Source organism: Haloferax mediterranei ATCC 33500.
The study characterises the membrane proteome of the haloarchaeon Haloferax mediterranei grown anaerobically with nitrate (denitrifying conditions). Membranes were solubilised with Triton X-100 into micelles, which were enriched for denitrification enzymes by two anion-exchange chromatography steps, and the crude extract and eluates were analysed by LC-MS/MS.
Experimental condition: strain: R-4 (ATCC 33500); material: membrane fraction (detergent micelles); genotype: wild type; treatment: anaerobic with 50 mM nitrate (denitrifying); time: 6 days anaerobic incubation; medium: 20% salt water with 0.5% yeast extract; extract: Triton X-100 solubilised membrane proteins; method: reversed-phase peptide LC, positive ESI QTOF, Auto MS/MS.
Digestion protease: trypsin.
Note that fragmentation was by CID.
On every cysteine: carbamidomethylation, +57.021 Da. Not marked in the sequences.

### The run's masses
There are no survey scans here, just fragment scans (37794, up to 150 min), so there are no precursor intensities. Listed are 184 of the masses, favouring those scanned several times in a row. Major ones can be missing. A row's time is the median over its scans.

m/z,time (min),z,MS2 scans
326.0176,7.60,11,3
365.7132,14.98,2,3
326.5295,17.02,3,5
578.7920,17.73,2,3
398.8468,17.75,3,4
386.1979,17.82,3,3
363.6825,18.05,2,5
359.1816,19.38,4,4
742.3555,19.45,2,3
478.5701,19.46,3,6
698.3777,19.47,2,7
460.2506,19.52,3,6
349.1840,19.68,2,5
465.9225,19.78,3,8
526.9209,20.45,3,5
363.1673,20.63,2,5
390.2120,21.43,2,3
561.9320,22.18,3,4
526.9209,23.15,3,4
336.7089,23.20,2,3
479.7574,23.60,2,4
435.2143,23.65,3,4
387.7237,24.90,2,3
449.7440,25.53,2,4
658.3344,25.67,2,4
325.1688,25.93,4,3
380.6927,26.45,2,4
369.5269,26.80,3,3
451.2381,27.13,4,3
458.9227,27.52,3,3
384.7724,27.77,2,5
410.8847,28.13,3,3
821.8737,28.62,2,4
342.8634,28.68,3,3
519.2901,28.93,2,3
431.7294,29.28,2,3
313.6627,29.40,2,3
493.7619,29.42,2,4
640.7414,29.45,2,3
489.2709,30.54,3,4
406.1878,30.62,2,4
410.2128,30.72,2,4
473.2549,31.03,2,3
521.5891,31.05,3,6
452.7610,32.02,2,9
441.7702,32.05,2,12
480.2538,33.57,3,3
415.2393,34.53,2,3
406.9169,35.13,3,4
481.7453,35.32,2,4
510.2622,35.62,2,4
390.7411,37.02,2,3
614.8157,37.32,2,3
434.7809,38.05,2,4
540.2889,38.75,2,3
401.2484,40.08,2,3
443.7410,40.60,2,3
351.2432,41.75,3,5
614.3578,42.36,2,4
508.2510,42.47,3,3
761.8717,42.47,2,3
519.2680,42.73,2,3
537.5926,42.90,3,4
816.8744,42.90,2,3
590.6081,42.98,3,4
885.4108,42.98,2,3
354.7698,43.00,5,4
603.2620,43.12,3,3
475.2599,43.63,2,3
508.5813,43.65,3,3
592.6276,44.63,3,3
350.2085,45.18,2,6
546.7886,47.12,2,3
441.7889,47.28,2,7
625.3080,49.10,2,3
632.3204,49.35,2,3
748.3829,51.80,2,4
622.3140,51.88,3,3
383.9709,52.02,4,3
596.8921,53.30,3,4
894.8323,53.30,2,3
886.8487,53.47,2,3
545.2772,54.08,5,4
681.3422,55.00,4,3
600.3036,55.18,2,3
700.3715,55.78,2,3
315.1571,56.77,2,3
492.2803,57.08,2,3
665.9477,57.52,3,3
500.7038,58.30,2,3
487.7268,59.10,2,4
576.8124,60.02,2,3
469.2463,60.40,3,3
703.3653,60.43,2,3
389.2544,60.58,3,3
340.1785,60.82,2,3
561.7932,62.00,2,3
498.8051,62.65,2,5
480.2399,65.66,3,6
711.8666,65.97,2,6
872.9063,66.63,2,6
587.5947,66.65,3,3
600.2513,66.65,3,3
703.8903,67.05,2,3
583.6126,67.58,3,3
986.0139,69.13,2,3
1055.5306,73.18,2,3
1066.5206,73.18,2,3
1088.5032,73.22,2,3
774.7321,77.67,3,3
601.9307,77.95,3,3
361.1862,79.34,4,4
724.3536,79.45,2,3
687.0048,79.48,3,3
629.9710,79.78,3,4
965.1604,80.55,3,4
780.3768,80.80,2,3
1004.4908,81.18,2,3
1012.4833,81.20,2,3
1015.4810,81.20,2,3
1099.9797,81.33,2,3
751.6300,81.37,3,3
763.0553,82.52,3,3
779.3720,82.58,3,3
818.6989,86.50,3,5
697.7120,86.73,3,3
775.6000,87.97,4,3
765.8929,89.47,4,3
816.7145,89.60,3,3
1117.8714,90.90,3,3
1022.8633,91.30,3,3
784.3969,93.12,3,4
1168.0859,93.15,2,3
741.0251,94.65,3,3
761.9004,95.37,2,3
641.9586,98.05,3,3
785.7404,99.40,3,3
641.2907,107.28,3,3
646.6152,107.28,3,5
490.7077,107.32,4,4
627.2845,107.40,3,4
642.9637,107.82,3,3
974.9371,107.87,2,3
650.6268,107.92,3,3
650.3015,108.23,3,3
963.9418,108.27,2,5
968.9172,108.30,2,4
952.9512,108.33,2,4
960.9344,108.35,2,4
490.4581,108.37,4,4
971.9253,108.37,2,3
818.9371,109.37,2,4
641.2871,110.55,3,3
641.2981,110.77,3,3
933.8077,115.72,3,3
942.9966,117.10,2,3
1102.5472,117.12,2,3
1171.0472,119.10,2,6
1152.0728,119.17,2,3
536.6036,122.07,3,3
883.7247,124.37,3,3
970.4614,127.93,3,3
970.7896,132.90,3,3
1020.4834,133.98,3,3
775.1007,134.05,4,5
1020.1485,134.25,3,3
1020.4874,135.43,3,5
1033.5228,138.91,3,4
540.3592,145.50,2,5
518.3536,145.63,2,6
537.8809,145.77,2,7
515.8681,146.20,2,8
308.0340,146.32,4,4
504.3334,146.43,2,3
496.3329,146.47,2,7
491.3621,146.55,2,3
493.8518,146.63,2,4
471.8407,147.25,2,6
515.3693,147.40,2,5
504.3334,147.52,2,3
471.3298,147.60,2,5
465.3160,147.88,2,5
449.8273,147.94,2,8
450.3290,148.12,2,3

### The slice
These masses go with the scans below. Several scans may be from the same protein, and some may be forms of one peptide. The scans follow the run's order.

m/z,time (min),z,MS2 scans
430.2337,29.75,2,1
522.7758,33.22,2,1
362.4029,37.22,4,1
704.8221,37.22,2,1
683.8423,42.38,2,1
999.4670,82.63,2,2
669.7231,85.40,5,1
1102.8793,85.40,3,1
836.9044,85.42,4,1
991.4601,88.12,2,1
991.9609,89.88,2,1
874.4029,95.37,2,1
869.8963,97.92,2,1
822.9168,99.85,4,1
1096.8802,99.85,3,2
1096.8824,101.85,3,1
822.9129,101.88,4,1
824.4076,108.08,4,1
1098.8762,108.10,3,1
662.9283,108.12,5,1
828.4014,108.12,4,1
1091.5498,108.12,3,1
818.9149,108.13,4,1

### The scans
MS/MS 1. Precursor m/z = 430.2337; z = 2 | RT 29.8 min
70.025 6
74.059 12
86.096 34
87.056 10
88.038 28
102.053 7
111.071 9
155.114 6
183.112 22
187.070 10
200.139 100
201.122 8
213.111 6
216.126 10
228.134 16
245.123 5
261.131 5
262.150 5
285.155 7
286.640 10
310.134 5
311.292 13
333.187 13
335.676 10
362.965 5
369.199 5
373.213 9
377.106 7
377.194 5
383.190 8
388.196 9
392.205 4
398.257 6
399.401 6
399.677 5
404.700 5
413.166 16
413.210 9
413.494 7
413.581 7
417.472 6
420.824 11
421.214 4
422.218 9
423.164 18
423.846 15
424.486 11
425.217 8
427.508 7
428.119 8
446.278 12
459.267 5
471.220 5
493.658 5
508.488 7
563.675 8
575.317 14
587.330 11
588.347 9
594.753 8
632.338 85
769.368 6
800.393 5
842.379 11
Sequences that fit:
  NLGELASR (secure)
From: succinate dehydrogenase (sdhA, I3R8D5)
What each peak is:
| m/z | ion |
|---|---|
| 86.10 | Imm-L/I |
| 87.06 | a1 |
| 187.07 | internal GE |
| 200.14 | a2 |
| 228.13 | b2 |
| 245.12 | y2-NH3 |
| 262.15 | y2 |
| 285.16 | b3 |
| 333.19 | y3 |
| 373.21 | y7 2+ |
| 446.28 | y4 |
| 575.32 | y5 |
| 632.34 | y6 |

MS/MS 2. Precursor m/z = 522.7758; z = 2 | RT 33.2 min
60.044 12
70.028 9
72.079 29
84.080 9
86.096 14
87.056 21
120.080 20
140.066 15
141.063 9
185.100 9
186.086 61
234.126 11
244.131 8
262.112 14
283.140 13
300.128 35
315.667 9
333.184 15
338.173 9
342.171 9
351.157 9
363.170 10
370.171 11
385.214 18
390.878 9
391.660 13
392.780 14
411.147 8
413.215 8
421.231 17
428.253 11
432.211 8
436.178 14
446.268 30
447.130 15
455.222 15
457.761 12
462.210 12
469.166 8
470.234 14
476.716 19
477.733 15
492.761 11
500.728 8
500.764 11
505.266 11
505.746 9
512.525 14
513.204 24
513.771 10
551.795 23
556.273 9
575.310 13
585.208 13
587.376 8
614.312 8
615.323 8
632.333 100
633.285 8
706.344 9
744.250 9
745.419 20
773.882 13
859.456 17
Compared with scan 1, this peptide measures about 185.08 Da heavier. Shared peaks include scan 1's y3, y4, y5 and y6. Shifted by that mass: scan 1's b2 to 413.22 (b4 here), b3 to 470.23 (b5 here).
Sequences that fit:
  ANNLGELASR (secure)
From: succinate dehydrogenase (sdhA, I3R8D5)
What each peak is:
| m/z | ion |
|---|---|
| 60.04 | Imm-S |
| 86.10 | Imm-L/I |
| 87.06 | Imm-N |
| 186.09 | b2 |
| 300.13 | b3 |
| 333.18 | y3 |
| 385.21 | a4 |
| 413.22 | b4 |
| 421.23 | y8-H2O 2+ |
| 428.25 | y4-H2O |
| 446.27 | y4 |
| 470.23 | b5 |
| 513.77 | parent-H2O 2+ |
| 575.31 | y5 |
| 632.33 | y6 |
| 745.42 | y7 |
| 859.46 | y8 |

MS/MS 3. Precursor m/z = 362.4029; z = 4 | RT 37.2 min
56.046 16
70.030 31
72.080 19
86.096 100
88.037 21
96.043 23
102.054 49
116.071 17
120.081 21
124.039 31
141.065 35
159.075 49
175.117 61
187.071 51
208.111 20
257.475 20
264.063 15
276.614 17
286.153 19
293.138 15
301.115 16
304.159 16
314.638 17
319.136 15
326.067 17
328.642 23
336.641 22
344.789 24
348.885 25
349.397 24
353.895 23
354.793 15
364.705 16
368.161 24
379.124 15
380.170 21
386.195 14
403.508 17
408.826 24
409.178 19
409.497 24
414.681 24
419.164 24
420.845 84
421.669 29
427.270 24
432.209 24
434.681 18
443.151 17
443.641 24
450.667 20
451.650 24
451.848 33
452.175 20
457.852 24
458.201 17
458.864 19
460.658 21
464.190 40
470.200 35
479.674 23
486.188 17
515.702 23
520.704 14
Sequences that fit:
  GEGGILYNEDGER plus a potassium ion in place of a proton (+37.956 Da), site not determined (probable)
From: succinate dehydrogenase (sdhA, I3R8D5)
What each peak is:
| m/z | ion |
|---|---|
| 86.10 | Imm-L/I |
| 88.04 | Imm-D |
| 102.05 | Imm-E |
| 159.08 | a2 |
| 175.12 | y1 |
| 187.07 | b2 |
| 286.15 | y2-H2O |
| 301.12 | b4 |
| 304.16 | y2 |
| 379.12 | y6 2+ |
| 451.65 | y7-H2O 2+ |
| 458.20 | y4-H2O |
| 460.66 | y7 2+ |

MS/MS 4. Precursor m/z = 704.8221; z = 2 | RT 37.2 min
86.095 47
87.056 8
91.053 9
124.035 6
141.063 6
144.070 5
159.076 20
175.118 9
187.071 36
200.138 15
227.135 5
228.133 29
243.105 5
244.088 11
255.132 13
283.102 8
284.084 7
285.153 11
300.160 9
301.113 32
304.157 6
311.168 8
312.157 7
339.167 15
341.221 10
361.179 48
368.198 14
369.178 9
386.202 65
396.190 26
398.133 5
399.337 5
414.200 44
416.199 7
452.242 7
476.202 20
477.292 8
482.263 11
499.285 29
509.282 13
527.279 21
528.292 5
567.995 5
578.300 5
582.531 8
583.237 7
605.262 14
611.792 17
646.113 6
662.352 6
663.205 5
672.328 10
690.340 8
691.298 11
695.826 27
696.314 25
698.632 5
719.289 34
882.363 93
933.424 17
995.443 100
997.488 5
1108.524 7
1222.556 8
Relative to scan 3, this peptide measures about 37.95 Da lighter. Recurring here: scan 3's b2, b4, y1 and y2.
Sequences that fit:
  GEGGILYNEDGER (secure)
From: succinate dehydrogenase (sdhA, I3R8D5)
What each peak is:
| m/z | ion |
|---|---|
| 86.10 | Imm-L/I |
| 159.08 | a2 |
| 175.12 | y1 |
| 187.07 | b2 |
| 228.13 | internal GGI |
| 244.09 | b3 |
| 283.10 | b4-H2O |
| 301.11 | b4 |
| 304.16 | y2 |
| 361.18 | y3 |
| 386.20 | a5 |
| 396.19 | b5-H2O |
| 414.20 | b5 |
| 476.20 | y4 |
| 499.29 | a6 |
| 509.28 | b6-H2O |
| 527.28 | b6 |
| 605.26 | y5 |
| 611.79 | y11 2+ |
| 672.33 | b7-H2O |
| 690.34 | b7 |
| 695.83 | parent-H2O 2+ |
| 696.31 | parent-NH3 2+ |
| 719.29 | y6 |
| 882.36 | y7 |
| 933.42 | b9 |
| 995.44 | y8 |
| 1108.52 | y9 |
| 1222.56 | y11 |

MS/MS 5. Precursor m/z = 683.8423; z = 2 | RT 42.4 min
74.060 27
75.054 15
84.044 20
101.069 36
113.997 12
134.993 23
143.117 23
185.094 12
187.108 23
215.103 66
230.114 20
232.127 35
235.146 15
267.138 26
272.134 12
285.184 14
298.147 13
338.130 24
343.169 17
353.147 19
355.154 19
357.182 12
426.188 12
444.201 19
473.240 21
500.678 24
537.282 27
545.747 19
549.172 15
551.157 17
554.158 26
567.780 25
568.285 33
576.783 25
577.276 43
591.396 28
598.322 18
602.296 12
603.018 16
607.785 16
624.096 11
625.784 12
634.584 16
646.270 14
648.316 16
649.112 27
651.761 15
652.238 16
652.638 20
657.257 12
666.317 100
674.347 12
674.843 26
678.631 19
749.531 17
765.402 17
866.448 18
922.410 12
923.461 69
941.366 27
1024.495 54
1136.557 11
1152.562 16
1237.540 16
Sequences that fit:
  DVQTGTVEGFSAR (probable)
From: succinate dehydrogenase (sdhA, I3R8D5)
What each peak is:
| m/z | ion |
|---|---|
| 74.06 | Imm-T |
| 84.04 | Imm-E-H2O |
| 187.11 | a2 |
| 215.10 | b2 |
| 444.20 | b4 |
| 537.28 | y5 |
| 567.78 | y11-H2O 2+ |
| 568.29 | y11-H2O 2+ iso1 |
| 576.78 | y11 2+ |
| 648.32 | y6-H2O |
| 666.32 | y6 |
| 765.40 | y7 |
| 866.45 | y8 |
| 923.46 | y9 |
| 1024.50 | y10 |
| 1152.56 | y11 |

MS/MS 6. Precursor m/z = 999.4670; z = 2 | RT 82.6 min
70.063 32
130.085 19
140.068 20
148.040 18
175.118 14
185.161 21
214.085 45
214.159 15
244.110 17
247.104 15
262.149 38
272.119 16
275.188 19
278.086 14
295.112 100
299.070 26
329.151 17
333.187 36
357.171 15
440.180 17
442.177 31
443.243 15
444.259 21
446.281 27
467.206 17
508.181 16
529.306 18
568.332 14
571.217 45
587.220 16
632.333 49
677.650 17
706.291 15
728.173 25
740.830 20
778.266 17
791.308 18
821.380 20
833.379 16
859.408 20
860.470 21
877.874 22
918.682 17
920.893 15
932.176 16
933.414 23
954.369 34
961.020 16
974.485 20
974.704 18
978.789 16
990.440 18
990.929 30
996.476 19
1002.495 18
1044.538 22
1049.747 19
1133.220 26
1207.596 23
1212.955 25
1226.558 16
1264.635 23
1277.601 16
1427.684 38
Compared with scan 1, the neutral mass is about 1138.47 Da heavier. The peaks in common include that scan's y2, y3 and y6.
Sequences that fit:
  FM[Oxidation]FEYGYANNLGELASR (secure)
From: succinate dehydrogenase (sdhA, I3R8D5)
What each peak is:
| m/z | ion |
|---|---|
| 175.12 | y1 |
| 262.15 | y2 |
| 295.11 | b2 |
| 333.19 | y3 |
| 440.18 | internal FEY |
| 442.18 | b3 |
| 571.22 | b4 |
| 632.33 | y6 |
| 791.31 | b6 |
| 954.37 | b7 |
| 990.44 | parent-H2O 2+ |
| 990.93 | parent-NH3 2+ |
| 1044.54 | y10 |
| 1207.60 | y11 |
| 1264.64 | y12 |
| 1427.68 | y13 |

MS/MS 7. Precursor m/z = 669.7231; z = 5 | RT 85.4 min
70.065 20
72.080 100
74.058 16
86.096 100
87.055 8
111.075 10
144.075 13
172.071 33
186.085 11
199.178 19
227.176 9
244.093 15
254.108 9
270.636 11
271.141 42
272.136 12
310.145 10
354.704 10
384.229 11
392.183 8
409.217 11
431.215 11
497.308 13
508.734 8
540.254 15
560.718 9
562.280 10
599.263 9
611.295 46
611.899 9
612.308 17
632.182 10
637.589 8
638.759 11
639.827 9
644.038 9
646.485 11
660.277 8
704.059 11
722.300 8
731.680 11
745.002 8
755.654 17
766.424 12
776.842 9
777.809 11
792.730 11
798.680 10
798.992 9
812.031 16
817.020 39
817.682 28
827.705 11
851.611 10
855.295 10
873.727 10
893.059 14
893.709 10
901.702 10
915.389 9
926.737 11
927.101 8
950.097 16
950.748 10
Sequences that fit:
  NGVILATGGLGQVYDHTTNAVANTGDGVAMAYR plus a potassium ion in place of a proton (+37.956 Da), site not determined (uncertain)
From: succinate dehydrogenase (sdhA, I3R8D5), if the peptide is right
What each peak is:
| m/z | ion |
|---|---|
| 72.08 | Imm-V |
| 86.10 | Imm-L/I |
| 87.06 | a1 |
| 144.08 | a2 |
| 172.07 | b2 |
| 186.09 | internal GQ |
| 199.18 | internal IL-CO |
| 227.18 | internal IL |
| 270.64 | y4 2+ |
| 271.14 | b3 |
| 384.23 | b4 |
| 409.22 | y3 |
| 497.31 | b5 |
| 540.25 | y4 |
| 611.30 | y5 |
| 722.30 | y20 3+ |
| 766.42 | b9-NH3 |
| 817.02 | y23 3+ |
| 873.73 | y25 3+ |
| 950.10 | y28 3+ |

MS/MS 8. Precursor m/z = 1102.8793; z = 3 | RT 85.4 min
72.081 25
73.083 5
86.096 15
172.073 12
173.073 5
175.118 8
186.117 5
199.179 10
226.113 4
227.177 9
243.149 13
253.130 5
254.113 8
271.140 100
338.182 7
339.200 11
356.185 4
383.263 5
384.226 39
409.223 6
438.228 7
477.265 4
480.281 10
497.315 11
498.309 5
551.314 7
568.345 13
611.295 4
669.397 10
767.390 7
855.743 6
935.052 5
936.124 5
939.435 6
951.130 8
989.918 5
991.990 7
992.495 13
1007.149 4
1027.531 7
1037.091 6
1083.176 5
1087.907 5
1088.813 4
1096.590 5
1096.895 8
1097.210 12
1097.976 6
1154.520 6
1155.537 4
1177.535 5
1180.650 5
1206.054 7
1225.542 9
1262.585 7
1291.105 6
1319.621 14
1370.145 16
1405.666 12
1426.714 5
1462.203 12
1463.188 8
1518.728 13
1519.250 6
Sequences that fit:
  NGVILATGGLGQVYDHTTNAVANTGDGVAMAYR (secure)
From: succinate dehydrogenase (sdhA, I3R8D5)
What each peak is:
| m/z | ion |
|---|---|
| 72.08 | Imm-V |
| 73.08 | Imm-V iso1 |
| 86.10 | Imm-L/I |
| 172.07 | b2 |
| 175.12 | y1 |
| 199.18 | internal IL-CO |
| 227.18 | internal IL |
| 243.15 | a3 |
| 253.13 | b3-H2O |
| 254.11 | b3-NH3 |
| 271.14 | b3 |
| 338.18 | y2 |
| 383.26 | internal GVIL |
| 384.23 | b4 |
| 409.22 | y3 |
| 480.28 | b5-NH3 |
| 497.32 | b5 |
| 551.31 | b6-NH3 |
| 568.35 | b6 |
| 611.30 | y5 |
| 669.40 | b7 |
| 767.39 | y7 |
| 939.44 | y9 |
| 991.99 | b20 2+ |
| 992.50 | b20 2+ iso1 |
| 1096.90 | parent-H2O 3+ |
| 1097.21 | parent-NH3 3+ |
| 1154.52 | y11 |
| 1177.54 | y22 2+ |
| 1180.65 | b13 |
| 1206.05 | y23 2+ |
| 1225.54 | y12 |
| 1262.59 | y24 2+ |
| 1291.11 | y25 2+ |
| 1319.62 | y26 2+ |
| 1370.15 | y27 2+ |
| 1405.67 | y28 2+ |
| 1462.20 | y29 2+ |
| 1518.73 | y30 2+ |

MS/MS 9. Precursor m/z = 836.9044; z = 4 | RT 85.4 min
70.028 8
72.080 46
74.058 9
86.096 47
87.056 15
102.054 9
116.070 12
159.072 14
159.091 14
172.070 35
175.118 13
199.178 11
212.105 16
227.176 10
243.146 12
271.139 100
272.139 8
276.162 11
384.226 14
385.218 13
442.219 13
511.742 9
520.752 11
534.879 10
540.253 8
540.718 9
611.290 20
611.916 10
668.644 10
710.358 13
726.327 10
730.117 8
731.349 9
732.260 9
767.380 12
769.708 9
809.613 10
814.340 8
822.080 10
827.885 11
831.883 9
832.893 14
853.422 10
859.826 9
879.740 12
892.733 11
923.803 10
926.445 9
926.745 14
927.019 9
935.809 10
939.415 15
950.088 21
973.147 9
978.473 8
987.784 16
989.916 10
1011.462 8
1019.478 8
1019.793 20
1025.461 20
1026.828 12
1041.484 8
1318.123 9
Sequences that fit:
  NGVILATGGLGQVYDHTTNAVANTGDGVAMAYR and a potassium ion in place of a proton (+37.956 Da), position not fixed by the fragments (uncertain)
From: succinate dehydrogenase (sdhA, I3R8D5), if the peptide is right
What each peak is:
| m/z | ion |
|---|---|
| 72.08 | Imm-V |
| 86.10 | Imm-L/I |
| 87.06 | a1 |
| 172.07 | b2 |
| 175.12 | y1 |
| 199.18 | internal IL-CO |
| 227.18 | internal IL |
| 243.15 | a3 |
| 271.14 | b3 |
| 384.23 | b4 |
| 511.74 | y10-H2O 2+ |
| 520.75 | y10 2+ |
| 540.25 | y4 |
| 611.29 | y5 |
| 710.36 | y6 |
| 767.38 | y7 |
| 892.73 | y26 3+ |
| 939.42 | y9 |
| 950.09 | y28 3+ |
| 987.78 | y29 3+ |
| 1025.46 | y30 3+ |
| 1318.12 | b27 2+ |

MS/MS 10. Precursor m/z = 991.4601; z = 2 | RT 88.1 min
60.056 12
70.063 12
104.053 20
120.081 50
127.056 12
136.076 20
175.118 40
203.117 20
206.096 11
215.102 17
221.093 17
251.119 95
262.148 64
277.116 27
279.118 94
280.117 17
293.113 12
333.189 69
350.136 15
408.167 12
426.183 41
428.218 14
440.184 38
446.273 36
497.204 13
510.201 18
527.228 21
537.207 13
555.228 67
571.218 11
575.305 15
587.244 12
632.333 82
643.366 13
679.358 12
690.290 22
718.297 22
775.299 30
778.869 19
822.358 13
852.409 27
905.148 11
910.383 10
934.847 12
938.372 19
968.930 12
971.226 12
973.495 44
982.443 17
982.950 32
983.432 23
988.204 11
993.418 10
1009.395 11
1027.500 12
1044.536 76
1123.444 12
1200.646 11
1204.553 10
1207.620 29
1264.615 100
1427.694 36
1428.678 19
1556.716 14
Against scan 6, the neutral mass is about 16.01 Da lighter. The peaks in common include scan 6's y1, y2, y3, y6, y10, y11, y12 and y13. Moved by the same mass: scan 6's b6 to 775.30, b7 to 938.37.
Sequences that fit:
  FMFEYGYANNLGELASR (secure)
From: succinate dehydrogenase (sdhA, I3R8D5)
What each peak is:
| m/z | ion |
|---|---|
| 104.05 | Imm-M |
| 120.08 | Imm-F |
| 136.08 | Imm-Y |
| 175.12 | y1 |
| 221.09 | internal YG |
| 251.12 | a2 |
| 262.15 | y2 |
| 277.12 | internal FE |
| 279.12 | b2 |
| 293.11 | internal EY |
| 333.19 | y3 |
| 350.14 | internal EYG |
| 408.17 | b3-H2O |
| 426.18 | b3 |
| 446.27 | y4 |
| 497.20 | internal FEYG |
| 527.23 | a4 |
| 537.21 | b4-H2O |
| 555.23 | b4 |
| 571.22 | internal MFEY |
| 575.31 | y5 |
| 632.33 | y6 |
| 690.29 | a5 |
| 718.30 | b5 |
| 775.30 | b6 |
| 778.87 | y14 2+ |
| 852.41 | y15 2+ |
| 910.38 | a7 |
| 938.37 | b7 |
| 973.50 | y9 |
| 982.44 | parent-H2O 2+ |
| 982.95 | parent-NH3 2+ |
| 1009.40 | b8 |
| 1027.50 | y10-NH3 |
| 1044.54 | y10 |
| 1123.44 | b9 |
| 1207.62 | y11 |
| 1264.62 | y12 |
| 1427.69 | y13 |
| 1556.72 | y14 |

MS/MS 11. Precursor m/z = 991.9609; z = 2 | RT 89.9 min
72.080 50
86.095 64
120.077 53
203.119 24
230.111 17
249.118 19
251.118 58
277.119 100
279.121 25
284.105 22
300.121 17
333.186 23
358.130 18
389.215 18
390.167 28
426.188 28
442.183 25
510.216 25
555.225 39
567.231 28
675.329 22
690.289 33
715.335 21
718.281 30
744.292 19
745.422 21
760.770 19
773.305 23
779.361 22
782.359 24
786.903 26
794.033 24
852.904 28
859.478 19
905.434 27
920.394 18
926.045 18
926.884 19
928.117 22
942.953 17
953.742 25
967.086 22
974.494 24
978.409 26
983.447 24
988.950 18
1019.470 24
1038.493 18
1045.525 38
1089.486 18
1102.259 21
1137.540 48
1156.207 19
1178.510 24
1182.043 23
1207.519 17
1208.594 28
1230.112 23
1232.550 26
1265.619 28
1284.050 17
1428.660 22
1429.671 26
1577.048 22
Against scan 10, this peptide measures about 1.00 Da heavier. Recurring here: scan 10's b2, b3, b4, b5 and y3. Moved by the same mass, divided by the ion's charge: that scan's y9 to 974.49, y10 to 1045.53, y11 to 1208.59, y12 to 1265.62, y14 2+ to 779.36.
Sequences that fit:
  FMFEYGYAN[Deamidated]NLGELASR (favoured)
  FMFEYGYANN[Deamidated]LGELASR (outside chance)
Same sequence; the site is what is uncertain.
From: succinate dehydrogenase (sdhA, I3R8D5)
What each peak is, taking the likeliest candidate:
| m/z | ion |
|---|---|
| 86.10 | Imm-L/I |
| 251.12 | a2 |
| 279.12 | b2 |
| 333.19 | y3 |
| 426.19 | b3 |
| 555.23 | b4 |
| 718.28 | b5 |
| 745.42 | y7 |
| 779.36 | y14 2+ |
| 852.90 | y15 2+ |
| 859.48 | y8 |
| 974.49 | y9 |
| 983.45 | parent-NH3 2+ |
| 1045.53 | y10 |
| 1208.59 | y11 |
| 1265.62 | y12 |
| 1428.66 | y13 |
| 1429.67 | y13 iso1 |

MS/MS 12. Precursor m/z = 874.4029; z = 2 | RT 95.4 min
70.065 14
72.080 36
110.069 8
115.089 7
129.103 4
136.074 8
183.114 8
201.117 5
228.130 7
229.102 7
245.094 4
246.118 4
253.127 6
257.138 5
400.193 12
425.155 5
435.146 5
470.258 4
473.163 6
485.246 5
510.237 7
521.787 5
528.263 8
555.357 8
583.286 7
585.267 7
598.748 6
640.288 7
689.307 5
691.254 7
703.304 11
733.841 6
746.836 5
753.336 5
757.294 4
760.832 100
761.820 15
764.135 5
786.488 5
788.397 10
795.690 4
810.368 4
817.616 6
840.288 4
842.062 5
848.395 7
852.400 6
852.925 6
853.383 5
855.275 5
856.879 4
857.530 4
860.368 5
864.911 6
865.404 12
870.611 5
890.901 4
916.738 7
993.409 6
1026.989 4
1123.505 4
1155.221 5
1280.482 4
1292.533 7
Sequences that fit:
  AGVPMEDMEFIQFHP (secure)
From: succinate dehydrogenase (sdhA, I3R8D5)
What each peak is:
| m/z | ion |
|---|---|
| 70.07 | Imm-P |
| 72.08 | Imm-V |
| 110.07 | Imm-H |
| 228.13 | b3 |
| 253.13 | y2 |
| 400.19 | y3 |
| 528.26 | y4 |
| 585.27 | b6 |
| 703.30 | y11-H2O 2+ |
| 760.83 | y12 2+ |
| 788.40 | y6 |
| 810.37 | y13 2+ |
| 865.40 | parent-H2O 2+ |
| 1292.53 | y10 |

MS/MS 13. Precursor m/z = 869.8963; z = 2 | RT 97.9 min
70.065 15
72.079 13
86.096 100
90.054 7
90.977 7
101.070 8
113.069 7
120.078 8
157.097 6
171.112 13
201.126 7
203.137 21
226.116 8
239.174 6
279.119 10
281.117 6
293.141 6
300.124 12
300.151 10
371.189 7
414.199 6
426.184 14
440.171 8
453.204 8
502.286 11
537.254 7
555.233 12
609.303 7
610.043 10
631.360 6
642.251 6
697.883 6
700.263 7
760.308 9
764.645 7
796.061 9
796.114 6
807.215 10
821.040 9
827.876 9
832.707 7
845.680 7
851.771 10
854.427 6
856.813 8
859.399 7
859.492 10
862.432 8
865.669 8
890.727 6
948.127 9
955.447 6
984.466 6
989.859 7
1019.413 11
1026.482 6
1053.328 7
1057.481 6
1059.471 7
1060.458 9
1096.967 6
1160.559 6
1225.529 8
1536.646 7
Against scan 10, this peptide measures about 243.13 Da lighter. The peaks in common include that scan's b2, b3 and b4.
Sequences that fit:
  FMFEYGYANNLGELA (favoured)
From: succinate dehydrogenase (sdhA, I3R8D5), if the peptide is right
What each peak is:
| m/z | ion |
|---|---|
| 86.10 | Imm-L/I |
| 90.05 | y1 |
| 203.14 | y2 |
| 279.12 | b2 |
| 371.19 | y4-H2O |
| 414.20 | internal NLGE |
| 426.18 | b3 |
| 502.29 | y5 |
| 555.23 | b4 |
| 1536.65 | b13 |

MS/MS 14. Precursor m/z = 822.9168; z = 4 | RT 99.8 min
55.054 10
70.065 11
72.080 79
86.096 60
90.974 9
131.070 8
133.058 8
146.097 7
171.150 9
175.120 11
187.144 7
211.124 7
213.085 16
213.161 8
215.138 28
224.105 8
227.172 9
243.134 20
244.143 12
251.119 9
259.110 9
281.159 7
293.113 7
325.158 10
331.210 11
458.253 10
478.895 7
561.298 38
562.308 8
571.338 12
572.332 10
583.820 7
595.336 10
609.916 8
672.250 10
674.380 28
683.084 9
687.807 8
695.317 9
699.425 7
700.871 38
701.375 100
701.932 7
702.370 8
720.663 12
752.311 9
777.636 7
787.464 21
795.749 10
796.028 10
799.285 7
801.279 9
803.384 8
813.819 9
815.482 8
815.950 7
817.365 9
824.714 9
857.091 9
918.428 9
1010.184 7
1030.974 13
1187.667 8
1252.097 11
Sequences that fit:
  AGVPMEDM[Oxidation]EFIQFHPTTLPSTGVLITEGVR (outside chance)
  AGVPM[Oxidation]EDMEFIQFHPTTLPSTGVLITEGVR (outside chance)
Same sequence; the site is what is uncertain.
From: succinate dehydrogenase (sdhA, I3R8D5), if the peptide is right
What each peak is, taking the likeliest candidate:
| m/z | ion |
|---|---|
| 70.07 | Imm-P |
| 72.08 | Imm-V |
| 86.10 | Imm-L/I |
| 175.12 | y1 |
| 331.21 | y3 |
| 561.30 | y5 |
| 674.38 | y6 |
| 787.46 | y7 |
| 1030.97 | b18 2+ |

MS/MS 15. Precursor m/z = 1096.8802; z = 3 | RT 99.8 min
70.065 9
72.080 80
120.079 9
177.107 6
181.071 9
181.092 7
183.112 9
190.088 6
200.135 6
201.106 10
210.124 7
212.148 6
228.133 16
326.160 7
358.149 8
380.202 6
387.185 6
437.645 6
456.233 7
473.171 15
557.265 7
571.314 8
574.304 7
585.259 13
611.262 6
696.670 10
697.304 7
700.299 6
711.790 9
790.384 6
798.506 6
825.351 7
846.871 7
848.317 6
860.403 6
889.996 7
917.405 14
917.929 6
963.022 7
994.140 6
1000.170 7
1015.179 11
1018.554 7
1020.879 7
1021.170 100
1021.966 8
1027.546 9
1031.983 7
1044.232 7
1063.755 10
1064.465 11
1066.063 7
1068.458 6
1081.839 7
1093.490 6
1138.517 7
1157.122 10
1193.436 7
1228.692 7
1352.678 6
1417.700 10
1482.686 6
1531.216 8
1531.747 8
Relative to scan 12, the neutral mass is about 1540.83 Da heavier. Shared peaks include scan 12's b3 and b6. Moved by the same mass, divided by the ion's charge: that scan's y12 2+ to 1531.22 (y27 2+ here).
Sequences that fit:
  AGVPMEDM[Oxidation]EFIQFHPTTLPSTGVLITEGVR (uncertain)
From: succinate dehydrogenase (sdhA, I3R8D5), if the peptide is right
What each peak is:
| m/z | ion |
|---|---|
| 70.07 | Imm-P |
| 72.08 | Imm-V |
| 120.08 | Imm-F |
| 200.14 | a3 |
| 210.12 | b3-H2O |
| 228.13 | b3 |
| 387.19 | internal TEGV |
| 456.23 | b5 |
| 585.26 | b6 |
| 700.30 | b7 |
| 963.02 | y18 2+ |
| 1018.55 | y19-NH3 2+ |
| 1021.17 | y27 3+ |
| 1021.97 | b18-H2O 2+ |
| 1157.12 | y21 2+ |
| 1228.69 | y12 |
| 1352.68 | y24 2+ |
| 1531.22 | y27 2+ |

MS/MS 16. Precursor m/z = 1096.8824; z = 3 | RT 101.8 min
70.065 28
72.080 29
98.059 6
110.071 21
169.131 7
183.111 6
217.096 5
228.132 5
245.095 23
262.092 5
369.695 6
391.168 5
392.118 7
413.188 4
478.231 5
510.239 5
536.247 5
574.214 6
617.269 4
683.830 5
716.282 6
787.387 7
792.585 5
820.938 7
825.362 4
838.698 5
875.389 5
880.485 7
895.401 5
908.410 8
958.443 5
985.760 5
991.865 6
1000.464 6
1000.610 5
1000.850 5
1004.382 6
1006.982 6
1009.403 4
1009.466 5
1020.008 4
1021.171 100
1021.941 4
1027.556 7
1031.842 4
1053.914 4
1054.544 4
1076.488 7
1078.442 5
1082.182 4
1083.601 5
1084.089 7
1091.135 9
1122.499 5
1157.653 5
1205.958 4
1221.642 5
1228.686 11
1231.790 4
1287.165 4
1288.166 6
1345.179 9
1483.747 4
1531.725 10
Sequences that fit:
  AGVPM[Oxidation]EDMEFIQFHPTTLPSTGVLITEGVR (uncertain)
From: succinate dehydrogenase (sdhA, I3R8D5), if the peptide is right
What each peak is:
| m/z | ion |
|---|---|
| 70.07 | Imm-P |
| 72.08 | Imm-V |
| 110.07 | Imm-H |
| 228.13 | b3 |
| 413.19 | internal QFH |
| 510.24 | internal QFHP |
| 716.28 | b7 |
| 880.49 | y17-H2O 2+ |
| 1027.56 | y10-NH3 |
| 1083.60 | y20 2+ |
| 1221.64 | y22 2+ |
| 1228.69 | y12 |
| 1287.17 | y23 2+ |

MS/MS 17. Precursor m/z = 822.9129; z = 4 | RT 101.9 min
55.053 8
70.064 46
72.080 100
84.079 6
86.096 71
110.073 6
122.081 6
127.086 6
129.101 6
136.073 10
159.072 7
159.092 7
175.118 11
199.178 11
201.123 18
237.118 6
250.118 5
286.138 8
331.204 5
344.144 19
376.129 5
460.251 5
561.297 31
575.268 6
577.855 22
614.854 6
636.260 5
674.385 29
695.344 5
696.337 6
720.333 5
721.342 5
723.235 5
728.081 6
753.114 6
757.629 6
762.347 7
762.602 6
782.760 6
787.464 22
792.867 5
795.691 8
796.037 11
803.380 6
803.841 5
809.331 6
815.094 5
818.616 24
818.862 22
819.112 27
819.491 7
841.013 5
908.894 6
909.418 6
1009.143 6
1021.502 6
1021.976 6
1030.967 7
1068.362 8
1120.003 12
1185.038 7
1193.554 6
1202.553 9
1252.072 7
Sequences that fit:
  AGVPMEDM[Oxidation]EFIQFHPTTLPSTGVLITEGVR (outside chance)
  AGVPM[Oxidation]EDMEFIQFHPTTLPSTGVLITEGVR (outside chance)
Same sequence; the site is what is uncertain.
From: succinate dehydrogenase (sdhA, I3R8D5), if the peptide is right
What each peak is, taking the likeliest candidate:
| m/z | ion |
|---|---|
| 70.06 | Imm-P |
| 72.08 | Imm-V |
| 86.10 | Imm-L/I |
| 110.07 | Imm-H |
| 175.12 | y1 |
| 286.14 | internal PST |
| 331.20 | y3 |
| 460.25 | y4 |
| 561.30 | y5 |
| 614.85 | y12 2+ |
| 674.39 | y6 |
| 787.46 | y7 |
| 1021.98 | b18-H2O 2+ |
| 1030.97 | b18 2+ |
| 1193.55 | b22-NH3 2+ |

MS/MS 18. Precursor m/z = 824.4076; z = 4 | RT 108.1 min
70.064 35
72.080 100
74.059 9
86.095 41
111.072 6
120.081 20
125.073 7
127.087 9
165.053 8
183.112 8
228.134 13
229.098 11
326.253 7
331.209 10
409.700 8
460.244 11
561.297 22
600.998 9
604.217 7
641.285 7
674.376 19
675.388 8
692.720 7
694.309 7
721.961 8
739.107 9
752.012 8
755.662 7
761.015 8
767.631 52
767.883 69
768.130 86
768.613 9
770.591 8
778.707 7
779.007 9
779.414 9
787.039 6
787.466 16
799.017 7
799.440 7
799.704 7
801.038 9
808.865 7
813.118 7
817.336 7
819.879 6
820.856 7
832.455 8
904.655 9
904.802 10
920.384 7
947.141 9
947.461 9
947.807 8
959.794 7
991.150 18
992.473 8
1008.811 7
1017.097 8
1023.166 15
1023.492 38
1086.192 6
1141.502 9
Sequences that fit:
  AGVPMEDMEFIQFHPTTLPSTGVLITEGVR + a sodium ion in place of a proton (+21.982 Da) (site open) (uncertain)
From: succinate dehydrogenase (sdhA, I3R8D5), if the peptide is right
What each peak is:
| m/z | ion |
|---|---|
| 70.06 | Imm-P |
| 72.08 | Imm-V |
| 74.06 | Imm-T |
| 86.10 | Imm-L/I |
| 120.08 | Imm-F |
| 228.13 | b3 |
| 331.21 | y3 |
| 460.24 | y4 |
| 561.30 | y5 |
| 674.38 | y6 |
| 767.63 | y27 4+ |
| 767.88 | y27 4+ iso1 |
| 768.13 | y27 4+ iso2 |
| 787.47 | y7 |
| 947.14 | y25 3+ |
| 1023.17 | y27 3+ |
| 1023.49 | y27 3+ iso1 |

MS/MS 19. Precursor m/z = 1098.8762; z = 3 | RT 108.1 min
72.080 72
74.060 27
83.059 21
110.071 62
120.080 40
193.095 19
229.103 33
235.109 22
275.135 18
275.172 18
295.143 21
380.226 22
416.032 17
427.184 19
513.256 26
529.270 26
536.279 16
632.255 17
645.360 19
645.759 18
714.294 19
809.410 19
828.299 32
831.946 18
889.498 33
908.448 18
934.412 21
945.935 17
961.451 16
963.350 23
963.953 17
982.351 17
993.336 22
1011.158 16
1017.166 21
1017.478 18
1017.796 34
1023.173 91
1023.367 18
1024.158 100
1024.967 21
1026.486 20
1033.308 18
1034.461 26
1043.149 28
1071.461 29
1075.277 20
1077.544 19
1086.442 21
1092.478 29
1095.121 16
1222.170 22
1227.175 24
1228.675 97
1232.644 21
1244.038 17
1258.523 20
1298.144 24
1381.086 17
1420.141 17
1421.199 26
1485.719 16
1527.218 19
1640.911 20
Sequences that fit:
  AGVPMEDMEFIQFHPTTLPSTGVLITEGVR with a sodium ion in place of a proton (+21.982 Da); the site is not settled (uncertain)
From: succinate dehydrogenase (sdhA, I3R8D5), if the peptide is right
What each peak is:
| m/z | ion |
|---|---|
| 72.08 | Imm-V |
| 74.06 | Imm-T |
| 110.07 | Imm-H |
| 120.08 | Imm-F |
| 536.28 | internal FIQF |
| 889.50 | y17 2+ |
| 982.35 | b9 |
| 1024.97 | b18-H2O 2+ |
| 1228.68 | y12 |
| 1232.64 | y22 2+ |
| 1298.14 | y23 2+ |
| 1485.72 | y26 2+ |
| 1640.91 | y16 |

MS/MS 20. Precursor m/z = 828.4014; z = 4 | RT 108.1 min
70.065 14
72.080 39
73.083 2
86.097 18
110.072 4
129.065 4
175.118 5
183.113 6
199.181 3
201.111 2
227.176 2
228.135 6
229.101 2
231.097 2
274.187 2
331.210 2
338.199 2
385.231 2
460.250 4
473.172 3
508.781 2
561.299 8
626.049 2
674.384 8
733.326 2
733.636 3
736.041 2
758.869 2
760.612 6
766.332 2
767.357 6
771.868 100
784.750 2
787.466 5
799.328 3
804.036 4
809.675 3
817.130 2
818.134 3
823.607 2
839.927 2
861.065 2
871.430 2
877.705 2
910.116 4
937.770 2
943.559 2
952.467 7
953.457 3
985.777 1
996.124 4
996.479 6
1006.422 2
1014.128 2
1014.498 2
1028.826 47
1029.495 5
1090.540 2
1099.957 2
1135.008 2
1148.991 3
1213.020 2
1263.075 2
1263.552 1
Sequences that fit:
  AGVPMEDMEFIQFHPTTLPSTGVLITEGVR with a calcium ion in place of two protons (+37.947 Da); the site is not settled (uncertain)
From: succinate dehydrogenase (sdhA, I3R8D5), if the peptide is right
What each peak is:
| m/z | ion |
|---|---|
| 70.07 | Imm-P |
| 72.08 | Imm-V |
| 73.08 | Imm-V iso1 |
| 86.10 | Imm-L/I |
| 110.07 | Imm-H |
| 129.07 | b2 |
| 175.12 | y1 |
| 228.14 | b3 |
| 274.19 | y2 |
| 331.21 | y3 |
| 385.23 | y7-H2O 2+ |
| 460.25 | y4 |
| 561.30 | y5 |
| 674.38 | y6 |
| 787.47 | y7 |
| 943.56 | y9 |
| 952.47 | y25 3+ |
| 996.12 | y26 3+ |
| 1213.02 | b22 2+ |

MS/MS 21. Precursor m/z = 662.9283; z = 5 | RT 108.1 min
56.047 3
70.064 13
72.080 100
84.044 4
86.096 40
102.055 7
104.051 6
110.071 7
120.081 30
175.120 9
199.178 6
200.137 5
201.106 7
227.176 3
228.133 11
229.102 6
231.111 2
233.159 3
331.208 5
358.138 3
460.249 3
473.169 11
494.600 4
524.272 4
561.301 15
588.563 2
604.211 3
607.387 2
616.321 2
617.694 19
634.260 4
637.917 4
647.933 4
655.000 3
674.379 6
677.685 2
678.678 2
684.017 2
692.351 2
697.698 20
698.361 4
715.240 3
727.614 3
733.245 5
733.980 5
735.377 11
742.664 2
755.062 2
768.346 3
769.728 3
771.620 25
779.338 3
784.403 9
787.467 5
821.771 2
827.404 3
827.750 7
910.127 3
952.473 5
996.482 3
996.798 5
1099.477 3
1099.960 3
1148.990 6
Sequences that fit:
  AGVPMEDM[Oxidation]EFIQFHPTTLPSTGVLITEGVR and a sodium ion in place of a proton (+21.982 Da), position not fixed by the fragments (outside chance)
  AGVPM[Oxidation]EDMEFIQFHPTTLPSTGVLITEGVR with a sodium ion in place of a proton (+21.982 Da) (unlocalised) (outside chance)
Same sequence; the site is what is uncertain.
From: succinate dehydrogenase (sdhA, I3R8D5), if the peptide is right
What each peak is, taking the likeliest candidate:
| m/z | ion |
|---|---|
| 70.06 | Imm-P |
| 72.08 | Imm-V |
| 84.04 | Imm-E-H2O |
| 86.10 | Imm-L/I |
| 102.06 | Imm-E |
| 104.05 | Imm-M |
| 110.07 | Imm-H |
| 120.08 | Imm-F |
| 175.12 | y1 |
| 200.14 | a3 |
| 201.11 | internal PM-CO |
| 227.18 | internal LI |
| 228.13 | b3 |
| 229.10 | internal PM |
| 331.21 | y3 |
| 460.25 | y4 |
| 473.17 | internal PMED |
| 561.30 | y5 |
| 674.38 | y6 |
| 787.47 | y7 |
| 952.47 | y25 3+ |

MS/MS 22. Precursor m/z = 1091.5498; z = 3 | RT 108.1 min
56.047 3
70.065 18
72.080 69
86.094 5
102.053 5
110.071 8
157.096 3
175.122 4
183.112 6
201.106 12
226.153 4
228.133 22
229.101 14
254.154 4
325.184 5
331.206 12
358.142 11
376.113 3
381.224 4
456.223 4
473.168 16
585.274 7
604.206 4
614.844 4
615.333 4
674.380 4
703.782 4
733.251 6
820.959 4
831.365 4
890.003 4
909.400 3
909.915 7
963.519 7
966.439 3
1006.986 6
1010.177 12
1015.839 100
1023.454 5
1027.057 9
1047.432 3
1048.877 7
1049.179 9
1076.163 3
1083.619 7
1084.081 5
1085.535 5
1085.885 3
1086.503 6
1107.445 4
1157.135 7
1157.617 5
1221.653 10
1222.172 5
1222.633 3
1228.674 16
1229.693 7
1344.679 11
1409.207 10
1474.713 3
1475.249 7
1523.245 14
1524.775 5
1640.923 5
Against scan 12, this peptide measures about 1524.84 Da heavier. The peaks in common include scan 12's b3 and b6. Shifted by that mass, divided by the ion's charge: that scan's y12 2+ to 1523.25 (y27 2+ here).
Sequences that fit:
  AGVPMEDMEFIQFHPTTLPSTGVLITEGVR (probable)
From: succinate dehydrogenase (sdhA, I3R8D5)
What each peak is:
| m/z | ion |
|---|---|
| 70.07 | Imm-P |
| 72.08 | Imm-V |
| 86.09 | Imm-L/I |
| 102.05 | Imm-E |
| 110.07 | Imm-H |
| 157.10 | internal GV |
| 175.12 | y1 |
| 201.11 | internal PM-CO |
| 228.13 | b3 |
| 229.10 | internal PM |
| 325.18 | b4 |
| 331.21 | y3 |
| 358.14 | internal PME |
| 376.11 | internal MED |
| 456.22 | b5 |
| 473.17 | internal PMED |
| 585.27 | b6 |
| 604.21 | internal PMEDM |
| 614.84 | y12 2+ |
| 674.38 | y6 |
| 733.25 | internal PMEDME |
| 820.96 | y16 2+ |
| 966.44 | b17 2+ |
| 1015.84 | y27 3+ |
| 1027.06 | y19 2+ |
| 1083.62 | y20 2+ |
| 1085.54 | parent-H2O 3+ |
| 1085.89 | parent-NH3 3+ |
| 1107.45 | b10 |
| 1157.14 | y21 2+ |
| 1221.65 | y22 2+ |
| 1228.67 | y12 |
| 1344.68 | y24 2+ |
| 1409.21 | y25 2+ |
| 1474.71 | y26 2+ |
| 1523.25 | y27 2+ |
| 1640.92 | y16 |

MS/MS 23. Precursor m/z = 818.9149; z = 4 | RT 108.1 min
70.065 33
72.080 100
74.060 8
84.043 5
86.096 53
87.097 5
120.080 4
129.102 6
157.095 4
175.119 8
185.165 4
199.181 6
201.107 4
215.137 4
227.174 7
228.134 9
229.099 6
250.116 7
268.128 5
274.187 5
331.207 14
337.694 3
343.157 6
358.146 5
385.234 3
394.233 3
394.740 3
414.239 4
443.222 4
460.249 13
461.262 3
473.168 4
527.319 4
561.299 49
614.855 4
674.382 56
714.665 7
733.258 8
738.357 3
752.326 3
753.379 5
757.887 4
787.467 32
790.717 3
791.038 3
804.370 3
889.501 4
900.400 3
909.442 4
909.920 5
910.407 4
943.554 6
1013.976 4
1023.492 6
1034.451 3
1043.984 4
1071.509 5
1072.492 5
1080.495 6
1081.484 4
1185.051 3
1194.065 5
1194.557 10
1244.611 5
Same neutral mass as scan 22, in a different charge state and at about the same time. Recurring here: that scan's b3, y1, y3, y6 and y12 2+.
Sequences that fit:
  AGVPMEDMEFIQFHPTTLPSTGVLITEGVR (probable)
From: succinate dehydrogenase (sdhA, I3R8D5)
What each peak is:
| m/z | ion |
|---|---|
| 70.07 | Imm-P |
| 72.08 | Imm-V |
| 74.06 | Imm-T |
| 86.10 | Imm-L/I |
| 120.08 | Imm-F |
| 175.12 | y1 |
| 199.18 | internal LI-CO |
| 201.11 | internal PM-CO |
| 215.14 | internal TL |
| 227.17 | internal LI |
| 228.13 | b3 |
| 229.10 | internal PM |
| 274.19 | y2 |
| 331.21 | y3 |
| 337.69 | y6 2+ |
| 385.23 | y7-H2O 2+ |
| 394.23 | y7 2+ |
| 443.22 | y4-NH3 |
| 460.25 | y4 |
| 473.17 | internal PMED |
| 561.30 | y5 |
| 614.86 | y12 2+ |
| 674.38 | y6 |
| 733.26 | internal PMEDME |
| 787.47 | y7 |
| 889.50 | y17 2+ |
| 943.55 | y9 |
| 1013.98 | b18-H2O 2+ |
| 1071.51 | b19 2+ |
| 1185.05 | b22-H2O 2+ |
| 1194.07 | b22 2+ |
| 1194.56 | b22 2+ iso1 |

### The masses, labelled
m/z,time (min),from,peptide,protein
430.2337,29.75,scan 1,NLGELASR,sdhA
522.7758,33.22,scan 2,ANNLGELASR,sdhA
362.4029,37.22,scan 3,"GEGGILYNEDGER and a potassium ion in place of a proton (+37.956 Da), position not fixed by the fragments",sdhA
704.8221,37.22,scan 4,GEGGILYNEDGER,sdhA
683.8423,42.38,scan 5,DVQTGTVEGFSAR,sdhA
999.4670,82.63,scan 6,FM[Oxidation]FEYGYANNLGELASR,sdhA
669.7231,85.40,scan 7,NGVILATGGLGQVYDHTTNAVANTGDGVAMAYR with a potassium ion in place of a proton (+37.956 Da) (unlocalised) (only a guess),"sdhA, if the peptide is right"
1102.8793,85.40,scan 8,NGVILATGGLGQVYDHTTNAVANTGDGVAMAYR,sdhA
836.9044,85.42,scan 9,NGVILATGGLGQVYDHTTNAVANTGDGVAMAYR with a potassium ion in place of a proton (+37.956 Da) (unlocalised) (only a guess),"sdhA, if the peptide is right"
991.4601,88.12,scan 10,FMFEYGYANNLGELASR,sdhA
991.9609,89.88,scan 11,FMFEYGYAN[Deamidated]NLGELASR (site uncertain),sdhA
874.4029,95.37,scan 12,AGVPMEDMEFIQFHP,sdhA
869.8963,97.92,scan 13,FMFEYGYANNLGELA (uncertain),"sdhA, if the peptide is right"
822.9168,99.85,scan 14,AGVPMEDM[Oxidation]EFIQFHPTTLPSTGVLITEGVR (only a guess),"sdhA, if the peptide is right"
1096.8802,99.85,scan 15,AGVPMEDM[Oxidation]EFIQFHPTTLPSTGVLITEGVR (uncertain),"sdhA, if the peptide is right"
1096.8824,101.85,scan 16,AGVPM[Oxidation]EDMEFIQFHPTTLPSTGVLITEGVR (uncertain),"sdhA, if the peptide is right"
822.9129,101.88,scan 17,AGVPMEDM[Oxidation]EFIQFHPTTLPSTGVLITEGVR (only a guess),"sdhA, if the peptide is right"
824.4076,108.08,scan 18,AGVPMEDMEFIQFHPTTLPSTGVLITEGVR with a sodium ion in place of a proton (+21.982 Da) (unlocalised) (only a guess),"sdhA, if the peptide is right"
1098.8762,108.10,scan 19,AGVPMEDMEFIQFHPTTLPSTGVLITEGVR with a sodium ion in place of a proton (+21.982 Da); the site is not settled (only a guess),"sdhA, if the peptide is right"
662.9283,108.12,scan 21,AGVPMEDM[Oxidation]EFIQFHPTTLPSTGVLITEGVR with a sodium ion in place of a proton (+21.982 Da); the site is not settled (only a guess),"sdhA, if the peptide is right"
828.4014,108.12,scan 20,"AGVPMEDMEFIQFHPTTLPSTGVLITEGVR, carrying a calcium ion in place of two protons (+37.947 Da) at an undetermined site (only a guess)","sdhA, if the peptide is right"
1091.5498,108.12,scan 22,AGVPMEDMEFIQFHPTTLPSTGVLITEGVR,sdhA
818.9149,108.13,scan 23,AGVPMEDMEFIQFHPTTLPSTGVLITEGVR,sdhA

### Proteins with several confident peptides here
- Scans 1, 2, 3, 4, 5, 6, 8, 10, 11, 12, 22 and 23: 8 peptides of succinate dehydrogenase (sdhA, I3R8D5). These scans cover residues 176-281 of its 615 residues. Scans 7, 9, 13, 14, 15, 16, 17, 18, 19, 20 and 21 may belong here too.